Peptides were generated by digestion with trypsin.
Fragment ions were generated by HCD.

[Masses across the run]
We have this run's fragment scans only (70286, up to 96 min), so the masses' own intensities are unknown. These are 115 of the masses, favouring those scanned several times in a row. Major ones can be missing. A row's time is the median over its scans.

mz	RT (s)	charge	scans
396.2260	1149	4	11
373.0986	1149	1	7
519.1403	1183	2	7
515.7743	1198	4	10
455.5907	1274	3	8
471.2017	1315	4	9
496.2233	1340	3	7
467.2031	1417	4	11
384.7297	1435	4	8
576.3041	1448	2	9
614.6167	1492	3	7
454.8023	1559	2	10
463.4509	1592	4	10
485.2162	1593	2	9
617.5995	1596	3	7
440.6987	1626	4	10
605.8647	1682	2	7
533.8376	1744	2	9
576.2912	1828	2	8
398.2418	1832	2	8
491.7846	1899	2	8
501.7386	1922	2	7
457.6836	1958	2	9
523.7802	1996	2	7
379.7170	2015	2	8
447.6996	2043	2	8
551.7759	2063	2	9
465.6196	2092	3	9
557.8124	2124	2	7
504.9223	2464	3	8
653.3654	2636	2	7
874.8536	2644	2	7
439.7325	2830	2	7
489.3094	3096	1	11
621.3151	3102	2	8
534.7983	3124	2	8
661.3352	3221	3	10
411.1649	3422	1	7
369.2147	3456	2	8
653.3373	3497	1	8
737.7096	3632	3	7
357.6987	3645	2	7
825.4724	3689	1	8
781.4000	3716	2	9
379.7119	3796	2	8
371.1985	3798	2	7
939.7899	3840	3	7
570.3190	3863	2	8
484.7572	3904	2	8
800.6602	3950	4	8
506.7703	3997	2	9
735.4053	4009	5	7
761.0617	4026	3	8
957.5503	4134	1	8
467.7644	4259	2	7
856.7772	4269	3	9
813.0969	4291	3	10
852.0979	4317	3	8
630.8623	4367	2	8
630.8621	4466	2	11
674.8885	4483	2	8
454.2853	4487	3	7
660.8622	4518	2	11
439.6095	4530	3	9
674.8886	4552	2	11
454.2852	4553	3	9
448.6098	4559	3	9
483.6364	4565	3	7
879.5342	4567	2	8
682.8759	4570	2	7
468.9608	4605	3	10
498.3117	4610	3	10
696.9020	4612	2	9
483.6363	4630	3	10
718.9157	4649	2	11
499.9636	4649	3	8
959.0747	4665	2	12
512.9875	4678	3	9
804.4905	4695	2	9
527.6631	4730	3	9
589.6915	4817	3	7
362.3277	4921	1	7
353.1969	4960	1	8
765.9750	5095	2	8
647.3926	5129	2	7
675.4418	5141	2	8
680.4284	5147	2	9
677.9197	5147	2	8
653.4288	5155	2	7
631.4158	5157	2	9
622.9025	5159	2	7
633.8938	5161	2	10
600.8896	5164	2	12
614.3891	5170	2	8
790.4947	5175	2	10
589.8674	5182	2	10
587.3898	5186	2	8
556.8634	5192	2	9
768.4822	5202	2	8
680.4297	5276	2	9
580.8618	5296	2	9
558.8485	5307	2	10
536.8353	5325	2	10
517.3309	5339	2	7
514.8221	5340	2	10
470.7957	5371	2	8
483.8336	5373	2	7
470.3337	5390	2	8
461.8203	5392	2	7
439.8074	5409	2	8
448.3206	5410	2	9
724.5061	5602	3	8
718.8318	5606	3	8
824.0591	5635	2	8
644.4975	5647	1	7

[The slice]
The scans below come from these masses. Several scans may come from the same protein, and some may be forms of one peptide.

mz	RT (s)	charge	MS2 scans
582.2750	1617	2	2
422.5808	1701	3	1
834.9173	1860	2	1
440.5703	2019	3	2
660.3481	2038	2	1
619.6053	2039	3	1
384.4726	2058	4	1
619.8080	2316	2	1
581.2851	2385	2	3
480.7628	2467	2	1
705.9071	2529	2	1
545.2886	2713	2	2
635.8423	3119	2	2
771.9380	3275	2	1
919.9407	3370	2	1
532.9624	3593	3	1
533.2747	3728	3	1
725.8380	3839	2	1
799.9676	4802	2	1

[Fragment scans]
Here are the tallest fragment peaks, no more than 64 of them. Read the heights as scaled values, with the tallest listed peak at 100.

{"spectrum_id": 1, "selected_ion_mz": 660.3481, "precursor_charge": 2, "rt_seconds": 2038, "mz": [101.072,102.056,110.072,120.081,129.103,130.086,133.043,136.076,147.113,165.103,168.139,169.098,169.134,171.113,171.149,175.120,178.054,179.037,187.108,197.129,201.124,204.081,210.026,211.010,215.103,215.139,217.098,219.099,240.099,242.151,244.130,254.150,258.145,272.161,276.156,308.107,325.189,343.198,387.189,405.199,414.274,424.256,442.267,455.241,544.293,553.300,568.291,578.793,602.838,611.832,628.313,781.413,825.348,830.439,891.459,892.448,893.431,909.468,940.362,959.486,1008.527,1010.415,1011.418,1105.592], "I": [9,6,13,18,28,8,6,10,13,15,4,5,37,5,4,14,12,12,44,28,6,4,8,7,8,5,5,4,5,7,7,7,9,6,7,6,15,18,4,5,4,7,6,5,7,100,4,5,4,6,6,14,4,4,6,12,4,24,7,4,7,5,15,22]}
Hits:
1. DVPVQTFKEEK (almost certain, 99%)
Fragment ions:
- 147.113: y1
- 276.156: y2
- 405.199: y3
- 781.413: y6
- 909.468: y7
- 455.241: y7 2+
- 1105.592: y9
- 553.300: y9 2+
- 602.838: y10 2+
- 215.103: b2
- 129.103: y1-H2O
- 130.086: y1-NH3
- 258.145: y2-H2O
- 387.189: y3-H2O
- 891.459: y7-H2O
- 892.448: y7-NH3
- 544.293: y9-H2O 2+
- 187.108: a2
- 169.134: internal VP-CO
- 197.129: internal VP
- 325.189: internal PVQ
- 424.256: internal VPVQ
- 101.072: Q immonium
- 102.056: E immonium
- 120.081: F immonium

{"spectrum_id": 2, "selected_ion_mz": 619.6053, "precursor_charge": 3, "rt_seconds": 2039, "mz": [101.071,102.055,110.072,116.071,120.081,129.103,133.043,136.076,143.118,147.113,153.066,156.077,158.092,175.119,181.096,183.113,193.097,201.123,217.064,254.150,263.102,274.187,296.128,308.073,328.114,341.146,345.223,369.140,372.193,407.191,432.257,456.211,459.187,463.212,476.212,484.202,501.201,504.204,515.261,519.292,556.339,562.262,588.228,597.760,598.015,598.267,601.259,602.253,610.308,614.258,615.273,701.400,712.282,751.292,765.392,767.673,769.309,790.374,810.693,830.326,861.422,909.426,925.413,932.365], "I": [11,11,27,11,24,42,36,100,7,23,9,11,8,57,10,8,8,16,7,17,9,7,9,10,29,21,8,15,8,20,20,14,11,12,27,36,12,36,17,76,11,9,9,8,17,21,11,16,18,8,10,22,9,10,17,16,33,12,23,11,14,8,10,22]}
Hits:
1. TGHTDEAGYC[Carbamidomethyl]M[Oxidation]VSSAVR (almost certain, 99%)
Fragment ions:
- 175.119: y1
- 274.187: y2
- 345.223: y3
- 432.257: y4
- 519.292: y5
- 765.392: y7
- 925.413: y8
- 463.212: y8 2+
- 712.282: b7
- 769.309: b8
- 932.365: b9
- 158.092: y1-NH3
- 861.422: y8-CH4SO
- 751.292: b8-H2O
- 598.267: precursor-CH4SO 3+
- 102.055: E immonium
- 110.072: H immonium
- 133.043: C(cam) immonium
- 136.076: Y immonium

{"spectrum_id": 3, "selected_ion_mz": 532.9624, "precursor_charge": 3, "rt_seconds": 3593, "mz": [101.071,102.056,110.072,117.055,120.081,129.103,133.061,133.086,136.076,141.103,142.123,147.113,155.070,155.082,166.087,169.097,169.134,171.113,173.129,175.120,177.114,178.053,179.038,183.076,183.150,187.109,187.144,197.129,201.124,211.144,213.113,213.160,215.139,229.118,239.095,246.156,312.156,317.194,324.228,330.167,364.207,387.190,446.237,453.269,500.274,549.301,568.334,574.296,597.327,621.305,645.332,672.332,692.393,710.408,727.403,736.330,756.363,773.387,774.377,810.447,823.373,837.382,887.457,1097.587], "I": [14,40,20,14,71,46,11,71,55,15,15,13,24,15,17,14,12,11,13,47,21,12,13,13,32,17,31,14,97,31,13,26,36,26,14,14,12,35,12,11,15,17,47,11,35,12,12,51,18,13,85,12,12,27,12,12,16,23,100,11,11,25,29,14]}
Hits:
1. LTDVAPLIEAQEAAR (almost certain, 99%)
Fragment ions:
- 175.120: y1
- 246.156: y2
- 317.194: y3
- 446.237: y4
- 574.296: y5
- 645.332: y6
- 774.377: y7
- 887.457: y8
- 1097.587: y10
- 549.301: y10 2+
- 215.139: b2
- 330.167: b3
- 500.274: b5
- 597.327: b6
- 710.408: b7
- 756.363: y7-H2O
- 197.129: b2-H2O
- 312.156: b3-H2O
- 692.393: b7-H2O
- 187.144: a2
- 324.228: internal PLI
- 387.190: internal TDVA
- 453.269: internal PLIE
- 101.071: Q immonium
- 102.056: E immonium

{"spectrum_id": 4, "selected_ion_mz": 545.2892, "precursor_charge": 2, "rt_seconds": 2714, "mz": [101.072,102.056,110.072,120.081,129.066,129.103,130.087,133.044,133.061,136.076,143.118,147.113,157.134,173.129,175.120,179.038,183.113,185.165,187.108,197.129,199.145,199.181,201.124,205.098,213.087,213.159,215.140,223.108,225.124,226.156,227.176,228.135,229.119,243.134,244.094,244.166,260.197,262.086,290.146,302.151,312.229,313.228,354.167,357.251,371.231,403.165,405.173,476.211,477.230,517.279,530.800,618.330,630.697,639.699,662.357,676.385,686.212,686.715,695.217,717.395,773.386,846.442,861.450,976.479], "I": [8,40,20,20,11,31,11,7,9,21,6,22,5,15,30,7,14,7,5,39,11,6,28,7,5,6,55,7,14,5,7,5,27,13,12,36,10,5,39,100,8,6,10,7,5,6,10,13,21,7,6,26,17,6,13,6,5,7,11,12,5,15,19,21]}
Hits:
1. IDAQC[Carbamidomethyl]LEIK (almost certain, 99%)
Fragment ions:
- 147.113: y1
- 260.197: y2
- 662.357: y5
- 861.450: y7
- 976.479: y8
- 229.119: b2
- 129.103: y1-H2O
- 130.087: y1-NH3
- 371.231: y3-H2O
- 773.386: y6-NH3
- 201.124: a2
- 101.072: Q immonium
- 102.056: E immonium
- 133.044: C(cam) immonium

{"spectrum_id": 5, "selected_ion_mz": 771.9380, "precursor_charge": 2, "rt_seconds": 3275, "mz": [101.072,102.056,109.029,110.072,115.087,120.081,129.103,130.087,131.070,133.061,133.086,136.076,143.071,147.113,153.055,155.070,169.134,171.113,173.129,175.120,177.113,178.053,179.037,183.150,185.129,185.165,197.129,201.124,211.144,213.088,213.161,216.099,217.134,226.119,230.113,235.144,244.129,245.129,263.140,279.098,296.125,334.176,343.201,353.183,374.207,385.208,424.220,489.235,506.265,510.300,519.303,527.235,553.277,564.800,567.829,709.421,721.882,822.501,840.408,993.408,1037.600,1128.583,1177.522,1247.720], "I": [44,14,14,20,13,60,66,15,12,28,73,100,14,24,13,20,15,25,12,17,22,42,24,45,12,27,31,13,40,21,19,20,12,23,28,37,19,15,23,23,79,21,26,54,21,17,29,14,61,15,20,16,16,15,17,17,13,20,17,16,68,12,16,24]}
Hits:
1. LGVDKPVISQPLYN (almost certain, 99%)
Fragment ions:
- 133.061: y1
- 296.125: y2
- 506.265: y4
- 171.113: b2
- 385.208: b4
- 709.421: b7
- 822.501: b8
- 1037.600: b10
- 519.303: b10 2+
- 567.829: b11 2+
- 279.098: y2-NH3
- 489.235: y4-NH3
- 510.300: b10-H2O 2+
- 374.207: internal PLY
- 101.072: Q immonium
- 136.076: Y immonium

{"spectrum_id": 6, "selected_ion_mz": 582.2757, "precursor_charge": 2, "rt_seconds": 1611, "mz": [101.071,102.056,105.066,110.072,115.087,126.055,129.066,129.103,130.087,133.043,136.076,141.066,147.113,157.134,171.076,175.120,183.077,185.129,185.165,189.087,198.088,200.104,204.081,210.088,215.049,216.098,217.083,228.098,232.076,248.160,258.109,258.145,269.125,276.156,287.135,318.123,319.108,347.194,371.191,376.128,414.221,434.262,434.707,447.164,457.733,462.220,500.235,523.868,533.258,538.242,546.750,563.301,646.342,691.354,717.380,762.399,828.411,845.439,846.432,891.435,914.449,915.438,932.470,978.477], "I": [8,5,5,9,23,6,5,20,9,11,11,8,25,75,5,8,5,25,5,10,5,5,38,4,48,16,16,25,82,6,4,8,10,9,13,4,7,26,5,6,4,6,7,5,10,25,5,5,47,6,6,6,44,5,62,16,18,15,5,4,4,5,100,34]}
Hits:
1. AC[Carbamidomethyl]SQALADAEK (almost certain, 99%)
Fragment ions:
- 147.113: y1
- 276.156: y2
- 347.194: y3
- 462.220: y4
- 533.258: y5
- 646.342: y6
- 717.380: y7
- 845.439: y8
- 932.470: y9
- 546.750: y10 2+
- 232.076: b2
- 319.108: b3
- 447.164: b4
- 129.103: y1-H2O
- 130.087: y1-NH3
- 258.145: y2-H2O
- 828.411: y8-NH3
- 414.221: y8-H2O 2+
- 915.438: y9-NH3
- 457.733: y9-H2O 2+
- 538.242: y10-NH3 2+
- 204.081: a2
- 157.134: internal AL-CO
- 185.129: internal AL
- 198.088: internal SQ-H2O
- 200.104: internal QA
- 216.098: internal SQ
- 258.109: internal ADA
- 269.125: internal SQA-H2O
- 287.135: internal SQA
- 371.191: internal ALAD
- 376.128: internal C[Carbamidomethyl]SQ
- 101.071: Q immonium
- 102.056: E immonium
- 133.043: C(cam) immonium

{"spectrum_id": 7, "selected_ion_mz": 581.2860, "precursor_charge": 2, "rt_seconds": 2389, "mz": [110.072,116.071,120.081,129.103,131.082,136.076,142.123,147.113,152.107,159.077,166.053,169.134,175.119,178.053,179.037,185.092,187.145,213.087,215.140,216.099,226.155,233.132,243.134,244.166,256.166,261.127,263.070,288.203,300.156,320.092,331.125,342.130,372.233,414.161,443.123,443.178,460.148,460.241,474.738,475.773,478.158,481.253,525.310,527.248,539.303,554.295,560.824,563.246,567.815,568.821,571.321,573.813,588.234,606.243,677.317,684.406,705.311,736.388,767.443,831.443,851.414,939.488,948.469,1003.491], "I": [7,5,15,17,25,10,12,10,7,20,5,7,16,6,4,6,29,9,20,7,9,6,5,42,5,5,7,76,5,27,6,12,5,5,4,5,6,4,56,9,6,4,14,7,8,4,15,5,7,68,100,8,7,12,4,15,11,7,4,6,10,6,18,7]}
Hits:
1. SAGDM[Oxidation]IPADIR (almost certain, 99%)
Fragment ions:
- 175.119: y1
- 288.203: y2
- 571.321: y5
- 684.406: y6
- 831.443: y7
- 1003.491: y9
- 159.077: b2
- 216.099: b3
- 331.125: b4
- 478.158: b5
- 554.295: y5-NH3
- 767.443: y7-CH4SO
- 939.488: y9-CH4SO
- 414.161: b5-CH4SO
- 460.148: b5-H2O
- 527.248: b6-CH4SO
- 131.082: a2
- 300.156: internal ADI
- 320.092: internal GDM[Oxidation]

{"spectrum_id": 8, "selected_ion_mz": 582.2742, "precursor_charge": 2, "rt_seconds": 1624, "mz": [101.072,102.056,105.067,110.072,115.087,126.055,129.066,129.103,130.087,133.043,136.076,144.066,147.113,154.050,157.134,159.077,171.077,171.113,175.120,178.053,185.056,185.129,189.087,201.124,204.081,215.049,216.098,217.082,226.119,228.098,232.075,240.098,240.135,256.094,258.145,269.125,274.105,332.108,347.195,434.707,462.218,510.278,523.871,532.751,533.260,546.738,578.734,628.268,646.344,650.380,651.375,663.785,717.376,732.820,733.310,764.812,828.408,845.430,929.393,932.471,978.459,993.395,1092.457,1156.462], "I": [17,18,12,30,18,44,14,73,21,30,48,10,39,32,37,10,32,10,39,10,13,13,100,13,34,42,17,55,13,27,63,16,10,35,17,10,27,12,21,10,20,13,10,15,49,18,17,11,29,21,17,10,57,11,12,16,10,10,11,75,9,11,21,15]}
Same precursor as scan 6 and at about the same time. Shared peaks include scan 6's y1, y3, y4, y5, y6, y7, y8 and y9.
Hits:
1. AC[Carbamidomethyl]SQALADAEK (almost certain, 99%)
Fragment ions:
- 147.113: y1
- 347.195: y3
- 462.218: y4
- 533.260: y5
- 646.344: y6
- 717.376: y7
- 845.430: y8
- 932.471: y9
- 232.075: b2
- 129.103: y1-H2O
- 130.087: y1-NH3
- 258.145: y2-H2O
- 828.408: y8-NH3
- 204.081: a2
- 101.072: Q immonium
- 102.056: E immonium
- 133.043: C(cam) immonium

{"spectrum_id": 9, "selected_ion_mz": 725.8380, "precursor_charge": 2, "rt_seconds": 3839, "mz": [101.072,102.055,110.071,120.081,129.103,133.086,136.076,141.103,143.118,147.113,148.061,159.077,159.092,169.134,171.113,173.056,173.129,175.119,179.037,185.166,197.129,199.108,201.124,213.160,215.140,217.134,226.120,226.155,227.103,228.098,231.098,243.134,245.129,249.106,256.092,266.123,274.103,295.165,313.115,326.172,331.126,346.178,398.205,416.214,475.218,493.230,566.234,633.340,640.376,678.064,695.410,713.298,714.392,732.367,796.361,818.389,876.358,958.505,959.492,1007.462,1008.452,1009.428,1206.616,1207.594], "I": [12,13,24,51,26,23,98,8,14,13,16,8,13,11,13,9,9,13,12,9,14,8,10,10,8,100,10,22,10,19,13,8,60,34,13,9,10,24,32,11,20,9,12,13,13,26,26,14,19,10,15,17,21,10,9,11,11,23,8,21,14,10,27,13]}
Hits:
1. DGTGIADNHQFYL (highly likely, 85%)
Fragment ions:
- 295.165: y2
- 1007.462: y8
- 173.056: b2
- 274.103: b3
- 331.126: b4
- 1009.428: b10
- 256.092: b3-H2O
- 313.115: b4-H2O
- 101.072: Q immonium
- 110.071: H immonium
- 120.081: F immonium
- 136.076: Y immonium

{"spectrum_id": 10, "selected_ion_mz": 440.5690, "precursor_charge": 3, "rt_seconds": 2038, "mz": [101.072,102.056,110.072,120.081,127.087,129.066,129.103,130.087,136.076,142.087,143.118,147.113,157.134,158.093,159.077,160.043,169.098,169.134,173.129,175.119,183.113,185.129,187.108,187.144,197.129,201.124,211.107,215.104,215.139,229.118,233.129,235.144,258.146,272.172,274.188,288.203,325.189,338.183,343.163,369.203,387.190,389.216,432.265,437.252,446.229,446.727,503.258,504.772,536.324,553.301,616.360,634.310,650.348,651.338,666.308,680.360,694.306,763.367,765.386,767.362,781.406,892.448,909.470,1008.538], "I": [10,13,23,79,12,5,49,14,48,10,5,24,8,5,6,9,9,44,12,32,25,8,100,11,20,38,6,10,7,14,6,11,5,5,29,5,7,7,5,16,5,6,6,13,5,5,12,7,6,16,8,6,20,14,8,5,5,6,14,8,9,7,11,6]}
Same neutral mass as scan 1, in a different charge state and at about the same time. Recurring here: that scan's b2, y1, y6, y7 and y9 2+.
Hits:
1. DVPVQTFKEEK (almost certain, 99%)
Fragment ions:
- 147.113: y1
- 680.360: y5
- 781.406: y6
- 909.470: y7
- 1008.538: y8
- 504.772: y8 2+
- 553.301: y9 2+
- 369.203: y9 3+
- 215.104: b2
- 129.103: y1-H2O
- 130.087: y1-NH3
- 258.146: y2-H2O
- 387.190: y3-H2O
- 892.448: y7-NH3
- 446.229: y7-H2O 2+
- 446.727: y7-NH3 2+
- 187.108: a2
- 325.189: internal PVQ
- 101.072: Q immonium
- 102.056: E immonium
- 120.081: F immonium
Probably mixed in: LDNVVYR, 2+, precursor 439.74. Ions: y1 175.119, b2 229.118, y2 338.183, b3 343.163, y3 437.252, y4 536.324, y6 765.386

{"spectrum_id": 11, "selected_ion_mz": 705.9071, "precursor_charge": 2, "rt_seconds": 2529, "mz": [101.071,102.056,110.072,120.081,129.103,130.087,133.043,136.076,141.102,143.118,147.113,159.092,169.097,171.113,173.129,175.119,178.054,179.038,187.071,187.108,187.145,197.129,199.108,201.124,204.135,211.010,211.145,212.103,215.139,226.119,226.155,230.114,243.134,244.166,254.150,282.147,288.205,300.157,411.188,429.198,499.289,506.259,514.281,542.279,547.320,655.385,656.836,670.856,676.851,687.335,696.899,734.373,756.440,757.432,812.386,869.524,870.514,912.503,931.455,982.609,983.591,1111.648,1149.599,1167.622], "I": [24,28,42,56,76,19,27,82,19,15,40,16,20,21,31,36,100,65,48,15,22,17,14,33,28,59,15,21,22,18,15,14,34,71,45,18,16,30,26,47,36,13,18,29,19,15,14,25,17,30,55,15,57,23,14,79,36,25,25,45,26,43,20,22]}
Hits:
1. EGIEIITRPGTPK (almost certain, 99%)
Fragment ions:
- 147.113: y1
- 244.166: y2
- 499.289: y5
- 655.385: y6
- 756.440: y7
- 869.524: y8
- 982.609: y9
- 1111.648: y10
- 187.071: b2
- 300.157: b3
- 429.198: b4
- 542.279: b5
- 912.503: b8
- 1167.622: b11
- 129.103: y1-H2O
- 130.087: y1-NH3
- 226.155: y2-H2O
- 547.320: y10-H2O 2+
- 282.147: b3-H2O
- 411.188: b4-H2O
- 102.056: a1
- 696.899: precursor-H2O 2+

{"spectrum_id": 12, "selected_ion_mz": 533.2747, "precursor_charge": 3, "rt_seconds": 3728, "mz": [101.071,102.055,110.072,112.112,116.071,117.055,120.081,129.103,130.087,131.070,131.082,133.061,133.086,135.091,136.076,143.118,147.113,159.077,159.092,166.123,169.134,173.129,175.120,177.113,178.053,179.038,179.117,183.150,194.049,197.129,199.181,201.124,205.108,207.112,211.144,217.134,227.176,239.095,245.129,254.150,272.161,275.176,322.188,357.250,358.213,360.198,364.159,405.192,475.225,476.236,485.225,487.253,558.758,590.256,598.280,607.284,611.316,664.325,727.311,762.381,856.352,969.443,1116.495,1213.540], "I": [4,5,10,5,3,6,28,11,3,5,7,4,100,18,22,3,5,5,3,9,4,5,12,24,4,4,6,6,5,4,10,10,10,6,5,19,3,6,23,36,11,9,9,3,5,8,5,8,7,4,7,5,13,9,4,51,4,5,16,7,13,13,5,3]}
Hits:
1. ASLIPFLEHDDANR (almost certain, 99%)
Fragment ions:
- 175.120: y1
- 360.198: y3
- 475.225: y4
- 590.256: y5
- 727.311: y6
- 364.159: y6 2+
- 856.352: y7
- 969.443: y8
- 485.225: y8 2+
- 1116.495: y9
- 558.758: y9 2+
- 1213.540: y10
- 607.284: y10 2+
- 159.077: b2
- 272.161: b3
- 598.280: y10-H2O 2+
- 254.150: b3-H2O
- 131.082: a2
- 358.213: internal IPF
- 487.253: internal PFLE
- 102.055: E immonium
- 110.072: H immonium
- 120.081: F immonium

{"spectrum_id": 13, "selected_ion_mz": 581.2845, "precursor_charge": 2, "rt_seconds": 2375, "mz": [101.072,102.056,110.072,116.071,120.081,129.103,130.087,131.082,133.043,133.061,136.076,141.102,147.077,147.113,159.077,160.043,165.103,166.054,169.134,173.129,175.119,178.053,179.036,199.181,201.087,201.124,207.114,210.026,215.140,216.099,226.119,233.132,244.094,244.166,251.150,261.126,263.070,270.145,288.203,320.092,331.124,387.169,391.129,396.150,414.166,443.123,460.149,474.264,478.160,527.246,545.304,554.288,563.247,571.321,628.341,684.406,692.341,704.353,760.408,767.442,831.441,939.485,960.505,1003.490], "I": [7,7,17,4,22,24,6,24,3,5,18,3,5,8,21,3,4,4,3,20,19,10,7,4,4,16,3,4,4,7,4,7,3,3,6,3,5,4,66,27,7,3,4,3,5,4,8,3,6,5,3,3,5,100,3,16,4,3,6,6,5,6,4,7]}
The same precursor as scan 7 and at about the same time. The peaks in common include that scan's b4, b5, y1, y2, y5, y6, y7 and y9.
Hits:
1. SAGDM[Oxidation]IPADIR (almost certain, 99%)
Fragment ions:
- 175.119: y1
- 288.203: y2
- 474.264: y4
- 571.321: y5
- 684.406: y6
- 831.441: y7
- 1003.490: y9
- 159.077: b2
- 216.099: b3
- 331.124: b4
- 478.160: b5
- 767.442: y7-CH4SO
- 939.485: y9-CH4SO
- 414.166: b5-CH4SO
- 460.149: b5-H2O
- 527.246: b6-CH4SO
- 131.082: a2
- 233.132: internal M[Oxidation]I-CO
- 244.094: internal AGD
- 261.126: internal M[Oxidation]I
- 263.070: internal DM[Oxidation]
- 320.092: internal GDM[Oxidation]
- 391.129: internal AGDM[Oxidation]

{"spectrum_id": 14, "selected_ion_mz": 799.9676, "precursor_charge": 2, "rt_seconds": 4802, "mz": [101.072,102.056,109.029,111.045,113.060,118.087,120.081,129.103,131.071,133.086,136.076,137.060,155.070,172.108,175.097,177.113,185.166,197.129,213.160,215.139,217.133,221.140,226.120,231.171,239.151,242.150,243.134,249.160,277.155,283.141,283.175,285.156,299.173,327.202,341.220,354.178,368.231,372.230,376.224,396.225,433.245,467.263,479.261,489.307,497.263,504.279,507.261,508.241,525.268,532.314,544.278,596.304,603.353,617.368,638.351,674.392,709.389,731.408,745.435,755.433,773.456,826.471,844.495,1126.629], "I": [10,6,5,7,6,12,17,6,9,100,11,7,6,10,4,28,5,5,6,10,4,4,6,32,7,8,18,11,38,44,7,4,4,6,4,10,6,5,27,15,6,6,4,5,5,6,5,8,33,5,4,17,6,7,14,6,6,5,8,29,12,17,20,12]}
Hits:
1. YLVLQGVAPGQLELV (almost certain, 99%)
Fragment ions:
- 118.087: y1
- 231.171: y2
- 755.433: y7
- 826.471: y8
- 277.155: b2
- 376.224: b3
- 489.307: b4
- 617.368: b5
- 674.392: b6
- 773.456: b7
- 844.495: b8
- 1126.629: b11
- 213.160: y2-H2O
- 249.160: a2
- 226.120: internal APG
- 283.141: internal PGQ
- 285.156: internal QGV
- 299.173: internal LQG
- 341.220: internal VLQ
- 354.178: internal APGQ
- 396.225: internal PGQL
- 525.268: internal PGQLE
- 638.351: internal PGQLEL
- 101.072: Q immonium
- 102.056: E immonium
- 136.076: Y immonium

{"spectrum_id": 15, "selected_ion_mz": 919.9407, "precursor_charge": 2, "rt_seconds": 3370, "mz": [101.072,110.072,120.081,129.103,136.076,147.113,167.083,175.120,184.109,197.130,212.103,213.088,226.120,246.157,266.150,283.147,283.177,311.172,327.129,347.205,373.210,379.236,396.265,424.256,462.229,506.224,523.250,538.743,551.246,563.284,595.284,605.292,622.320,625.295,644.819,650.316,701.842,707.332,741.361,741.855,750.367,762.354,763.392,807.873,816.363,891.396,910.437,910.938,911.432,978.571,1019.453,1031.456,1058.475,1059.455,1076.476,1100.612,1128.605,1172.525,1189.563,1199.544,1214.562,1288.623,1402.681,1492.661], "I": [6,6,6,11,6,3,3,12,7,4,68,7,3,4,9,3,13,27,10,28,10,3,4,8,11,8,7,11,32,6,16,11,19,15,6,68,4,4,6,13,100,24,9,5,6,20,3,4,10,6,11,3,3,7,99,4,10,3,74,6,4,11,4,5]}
Hits:
1. [Gln->pyro-Glu]-QLDPNVIGQEHYDTAR (almost certain, 99%)
Fragment ions:
- 175.120: y1
- 246.157: y2
- 347.205: y3
- 462.229: y4
- 625.295: y5
- 762.354: y6
- 891.396: y7
- 1019.453: y8
- 1076.476: y9
- 538.743: y9 2+
- 1189.563: y10
- 595.284: y10 2+
- 1288.623: y11
- 644.819: y11 2+
- 1402.681: y12
- 701.842: y12 2+
- 750.367: y13 2+
- 807.873: y14 2+
- 551.246: b5
- 650.316: b6
- 763.392: b7
- 1492.661: b13
- 1058.475: y9-H2O
- 1059.455: y9-NH3
- 1172.525: y10-NH3
- 741.361: y13-H2O 2+
- 741.855: y13-NH3 2+
- 197.130: a2
- 523.250: a5
- 622.320: a6
- 910.938: precursor-H2O 2+
- 911.432: precursor-NH3 2+
- 184.109: internal PN-CO
- 212.103: internal PN
- 213.088: internal DP
- 311.172: internal PNV
- 327.129: internal DPN
- 424.256: internal PNVI
- 101.072: Q immonium
- 110.072: H immonium
- 136.076: Y immonium

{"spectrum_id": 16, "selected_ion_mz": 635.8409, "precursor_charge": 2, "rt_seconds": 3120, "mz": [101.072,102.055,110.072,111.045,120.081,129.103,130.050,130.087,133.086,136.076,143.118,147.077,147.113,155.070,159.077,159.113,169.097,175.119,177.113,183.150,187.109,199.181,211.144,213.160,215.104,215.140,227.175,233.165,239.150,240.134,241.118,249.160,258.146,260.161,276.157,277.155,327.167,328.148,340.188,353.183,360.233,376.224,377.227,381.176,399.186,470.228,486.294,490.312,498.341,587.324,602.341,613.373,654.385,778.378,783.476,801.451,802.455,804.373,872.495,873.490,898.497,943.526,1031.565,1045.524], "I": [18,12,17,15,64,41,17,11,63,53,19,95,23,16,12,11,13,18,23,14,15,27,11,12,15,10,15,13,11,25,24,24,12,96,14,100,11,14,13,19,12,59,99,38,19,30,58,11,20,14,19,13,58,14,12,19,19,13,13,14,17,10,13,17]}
Hits:
1. VDSADAVDLPIR (highly likely, 90%)
Fragment ions:
- 175.119: y1
- 498.341: y4
- 613.373: y5
- 783.476: y7
- 898.497: y8
- 215.104: b2
- 187.109: a2

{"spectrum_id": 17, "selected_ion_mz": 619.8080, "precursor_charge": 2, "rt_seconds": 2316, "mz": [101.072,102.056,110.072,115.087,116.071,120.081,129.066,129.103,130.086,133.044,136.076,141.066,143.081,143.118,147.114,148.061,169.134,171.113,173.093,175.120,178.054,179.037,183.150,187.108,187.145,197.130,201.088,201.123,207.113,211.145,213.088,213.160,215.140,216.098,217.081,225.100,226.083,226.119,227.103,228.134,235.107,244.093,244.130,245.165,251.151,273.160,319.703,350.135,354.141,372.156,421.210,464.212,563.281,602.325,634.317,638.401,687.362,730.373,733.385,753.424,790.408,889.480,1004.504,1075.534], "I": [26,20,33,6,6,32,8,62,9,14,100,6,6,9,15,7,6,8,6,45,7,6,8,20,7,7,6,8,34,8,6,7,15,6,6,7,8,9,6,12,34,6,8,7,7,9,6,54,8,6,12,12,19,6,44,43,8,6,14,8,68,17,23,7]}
Hits:
1. YADVGVAVSSDR (almost certain, 99%)
Fragment ions:
- 175.120: y1
- 464.212: y4
- 563.281: y5
- 634.317: y6
- 733.385: y7
- 790.408: y8
- 889.480: y9
- 1004.504: y10
- 1075.534: y11
- 235.107: b2
- 350.135: b3
- 207.113: a2
- 143.118: internal VA-CO
- 171.113: internal VA
- 187.108: internal VS
- 228.134: internal GVA
- 136.076: Y immonium

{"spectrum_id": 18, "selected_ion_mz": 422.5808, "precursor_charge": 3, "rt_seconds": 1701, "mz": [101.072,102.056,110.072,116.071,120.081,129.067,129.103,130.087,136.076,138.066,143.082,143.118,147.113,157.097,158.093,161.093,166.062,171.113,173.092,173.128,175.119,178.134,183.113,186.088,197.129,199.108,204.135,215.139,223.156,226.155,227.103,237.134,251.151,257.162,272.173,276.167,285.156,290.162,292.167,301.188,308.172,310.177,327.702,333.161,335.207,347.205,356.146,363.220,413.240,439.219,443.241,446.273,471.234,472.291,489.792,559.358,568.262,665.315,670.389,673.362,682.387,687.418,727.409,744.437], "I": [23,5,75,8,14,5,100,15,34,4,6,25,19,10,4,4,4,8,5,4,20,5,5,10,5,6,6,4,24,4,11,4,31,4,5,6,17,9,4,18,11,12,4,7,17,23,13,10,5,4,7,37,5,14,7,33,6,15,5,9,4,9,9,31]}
Hits:
1. STVHGIELKPGK (about even, 60%)
Fragment ions:
- 147.113: y1
- 204.135: y2
- 301.188: y3
- 489.792: y9 2+
- 129.103: y1-H2O
- 130.087: y1-NH3
- 161.093: a2
- 102.056: E immonium
- 110.072: H immonium

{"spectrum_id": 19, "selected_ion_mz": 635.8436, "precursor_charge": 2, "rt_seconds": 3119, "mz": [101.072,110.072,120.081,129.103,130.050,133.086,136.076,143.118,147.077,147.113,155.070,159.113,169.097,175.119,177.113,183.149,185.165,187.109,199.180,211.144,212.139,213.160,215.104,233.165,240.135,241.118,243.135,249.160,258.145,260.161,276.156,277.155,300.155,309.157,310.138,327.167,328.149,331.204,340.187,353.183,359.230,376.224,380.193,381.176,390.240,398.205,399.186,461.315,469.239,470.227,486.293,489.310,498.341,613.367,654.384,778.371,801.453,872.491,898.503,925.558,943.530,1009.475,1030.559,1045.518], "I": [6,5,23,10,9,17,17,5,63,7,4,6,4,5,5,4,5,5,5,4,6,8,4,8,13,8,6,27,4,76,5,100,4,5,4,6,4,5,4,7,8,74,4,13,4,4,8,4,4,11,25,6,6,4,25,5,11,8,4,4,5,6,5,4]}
The same precursor as scan 16 and at about the same time. The peaks in common include scan 16's b2, y1, y4, y5 and y8.
Hits:
1. VDSADAVDLPIR (more likely than not, 70%)
Fragment ions:
- 175.119: y1
- 498.341: y4
- 613.367: y5
- 898.503: y8
- 215.104: b2
- 187.109: a2

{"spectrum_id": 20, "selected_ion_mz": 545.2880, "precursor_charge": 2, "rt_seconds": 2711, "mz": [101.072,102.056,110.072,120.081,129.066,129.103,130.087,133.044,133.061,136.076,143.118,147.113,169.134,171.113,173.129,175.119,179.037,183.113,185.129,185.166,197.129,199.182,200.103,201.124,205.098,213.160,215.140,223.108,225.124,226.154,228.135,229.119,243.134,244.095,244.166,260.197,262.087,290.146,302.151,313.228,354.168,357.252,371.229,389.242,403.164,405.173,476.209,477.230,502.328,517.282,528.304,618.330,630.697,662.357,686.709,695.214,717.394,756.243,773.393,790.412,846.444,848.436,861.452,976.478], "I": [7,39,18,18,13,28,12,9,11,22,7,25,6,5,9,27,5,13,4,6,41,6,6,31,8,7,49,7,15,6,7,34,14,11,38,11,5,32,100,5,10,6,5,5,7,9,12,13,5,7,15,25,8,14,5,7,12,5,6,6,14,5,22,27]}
Same precursor as scan 4 and at about the same time. The peaks in common include that scan's b2, y1, y2, y5, y7 and y8.
Hits:
1. IDAQC[Carbamidomethyl]LEIK (almost certain, 99%)
Fragment ions:
- 147.113: y1
- 260.197: y2
- 389.242: y3
- 502.328: y4
- 662.357: y5
- 790.412: y6
- 861.452: y7
- 976.478: y8
- 229.119: b2
- 129.103: y1-H2O
- 130.087: y1-NH3
- 371.229: y3-H2O
- 773.393: y6-NH3
- 201.124: a2
- 403.164: internal C[Carbamidomethyl]LE
- 101.072: Q immonium
- 102.056: E immonium
- 133.044: C(cam) immonium

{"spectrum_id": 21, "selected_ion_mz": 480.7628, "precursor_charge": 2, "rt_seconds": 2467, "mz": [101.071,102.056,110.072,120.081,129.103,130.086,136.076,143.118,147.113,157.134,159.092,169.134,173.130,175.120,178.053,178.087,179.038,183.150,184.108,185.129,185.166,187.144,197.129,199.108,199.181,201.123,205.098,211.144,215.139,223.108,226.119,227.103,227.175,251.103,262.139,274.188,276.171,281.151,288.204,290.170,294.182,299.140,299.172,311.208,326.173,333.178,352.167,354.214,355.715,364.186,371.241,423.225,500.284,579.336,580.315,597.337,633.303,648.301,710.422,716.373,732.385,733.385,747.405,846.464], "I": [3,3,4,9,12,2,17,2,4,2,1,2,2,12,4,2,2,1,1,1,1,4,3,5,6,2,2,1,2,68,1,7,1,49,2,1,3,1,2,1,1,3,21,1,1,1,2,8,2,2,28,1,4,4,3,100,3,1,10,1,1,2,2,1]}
Hits:
1. SYIPEPVR (almost certain, 99%)
Fragment ions:
- 175.120: y1
- 274.188: y2
- 371.241: y3
- 500.284: y4
- 597.337: y5
- 299.172: y5 2+
- 710.422: y6
- 355.715: y6 2+
- 251.103: b2
- 364.186: b3
- 354.214: y3-NH3
- 580.315: y5-NH3
- 290.170: y5-H2O 2+
- 223.108: a2
- 169.134: internal PV-CO
- 183.150: internal IP-CO
- 197.129: internal PV
- 199.108: internal PE-CO
- 211.144: internal IP
- 227.103: internal PE
- 326.173: internal EPV
- 423.225: internal PEPV
- 102.056: E immonium
- 136.076: Y immonium

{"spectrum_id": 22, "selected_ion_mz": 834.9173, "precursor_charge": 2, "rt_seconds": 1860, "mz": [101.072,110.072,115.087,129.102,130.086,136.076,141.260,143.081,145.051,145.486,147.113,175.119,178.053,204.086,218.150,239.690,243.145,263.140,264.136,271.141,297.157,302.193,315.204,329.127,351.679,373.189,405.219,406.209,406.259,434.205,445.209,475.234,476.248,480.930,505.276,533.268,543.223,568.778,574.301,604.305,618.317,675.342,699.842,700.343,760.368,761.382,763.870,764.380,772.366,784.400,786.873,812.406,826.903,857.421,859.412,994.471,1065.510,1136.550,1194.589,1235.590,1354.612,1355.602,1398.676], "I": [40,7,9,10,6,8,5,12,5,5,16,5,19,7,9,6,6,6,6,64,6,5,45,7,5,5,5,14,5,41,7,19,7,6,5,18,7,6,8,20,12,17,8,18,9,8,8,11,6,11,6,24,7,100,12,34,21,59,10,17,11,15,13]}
Hits:
1. AAQYVAAHPGEVC[Carbamidomethyl]PAK (almost certain, 99%)
Fragment ions:
- 147.113: y1
- 218.150: y2
- 315.204: y3
- 475.234: y4
- 574.301: y5
- 760.368: y7
- 857.421: y8
- 994.471: y9
- 1065.510: y10
- 1136.550: y11
- 568.778: y11 2+
- 618.317: y12 2+
- 1398.676: y13
- 699.842: y13 2+
- 763.870: y14 2+
- 143.081: b2
- 271.141: b3
- 434.205: b4
- 533.268: b5
- 604.305: b6
- 675.342: b7
- 812.406: b8
- 1194.589: b12
- 1354.612: b13
- 129.102: y1-H2O
- 130.086: y1-NH3
- 115.087: a2
- 243.145: a3
- 406.209: a4
- 505.276: a5
- 263.140: internal YV
- 329.127: internal C[Carbamidomethyl]PA
- 543.223: internal PGEVC[Carbamidomethyl]
- 101.072: Q immonium
- 110.072: H immonium
- 136.076: Y immonium

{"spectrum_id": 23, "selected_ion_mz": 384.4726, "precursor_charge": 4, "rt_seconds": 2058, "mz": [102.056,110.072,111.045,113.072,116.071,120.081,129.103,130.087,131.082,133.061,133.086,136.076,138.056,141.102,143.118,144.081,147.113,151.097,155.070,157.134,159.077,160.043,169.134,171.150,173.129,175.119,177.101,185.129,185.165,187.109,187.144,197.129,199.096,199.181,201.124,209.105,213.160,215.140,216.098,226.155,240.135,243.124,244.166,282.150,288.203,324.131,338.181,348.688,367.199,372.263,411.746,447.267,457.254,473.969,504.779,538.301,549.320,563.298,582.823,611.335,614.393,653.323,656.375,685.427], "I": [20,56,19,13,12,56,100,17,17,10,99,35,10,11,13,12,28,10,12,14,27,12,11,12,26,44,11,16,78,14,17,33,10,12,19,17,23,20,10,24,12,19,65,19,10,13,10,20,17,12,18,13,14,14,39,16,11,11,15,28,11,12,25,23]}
Hits:
1. VLTGGVDAHALEKPK (almost certain, 99%)
Fragment ions:
- 147.113: y1
- 244.166: y2
- 372.263: y3
- 614.393: y5
- 685.427: y6
- 411.746: y7 2+
- 447.267: y8 2+
- 504.779: y9 2+
- 582.823: y11 2+
- 611.335: y12 2+
- 213.160: b2
- 129.103: y1-H2O
- 130.087: y1-NH3
- 226.155: y2-H2O
- 185.165: a2
- 216.098: internal TGG
- 324.131: internal DAH
- 102.056: E immonium
- 110.072: H immonium

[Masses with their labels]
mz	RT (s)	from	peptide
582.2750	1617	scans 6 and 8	AC[Carbamidomethyl]SQALADAEK
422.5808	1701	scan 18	STVHGIELKPGK (uncertain)
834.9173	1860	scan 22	AAQYVAAHPGEVC[Carbamidomethyl]PAK
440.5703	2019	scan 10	DVPVQTFKEEK
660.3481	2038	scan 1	DVPVQTFKEEK
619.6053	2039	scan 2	TGHTDEAGYC[Carbamidomethyl]M[Oxidation]VSSAVR
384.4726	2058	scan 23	VLTGGVDAHALEKPK
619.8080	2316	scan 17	YADVGVAVSSDR
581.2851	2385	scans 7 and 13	SAGDM[Oxidation]IPADIR
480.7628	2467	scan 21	SYIPEPVR
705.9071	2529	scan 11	EGIEIITRPGTPK
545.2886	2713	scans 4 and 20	IDAQC[Carbamidomethyl]LEIK
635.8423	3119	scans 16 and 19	VDSADAVDLPIR
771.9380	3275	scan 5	LGVDKPVISQPLYN
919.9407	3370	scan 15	[Gln->pyro-Glu]-QLDPNVIGQEHYDTAR
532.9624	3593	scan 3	LTDVAPLIEAQEAAR
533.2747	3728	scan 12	ASLIPFLEHDDANR
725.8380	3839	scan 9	DGTGIADNHQFYL
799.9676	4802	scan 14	YLVLQGVAPGQLELV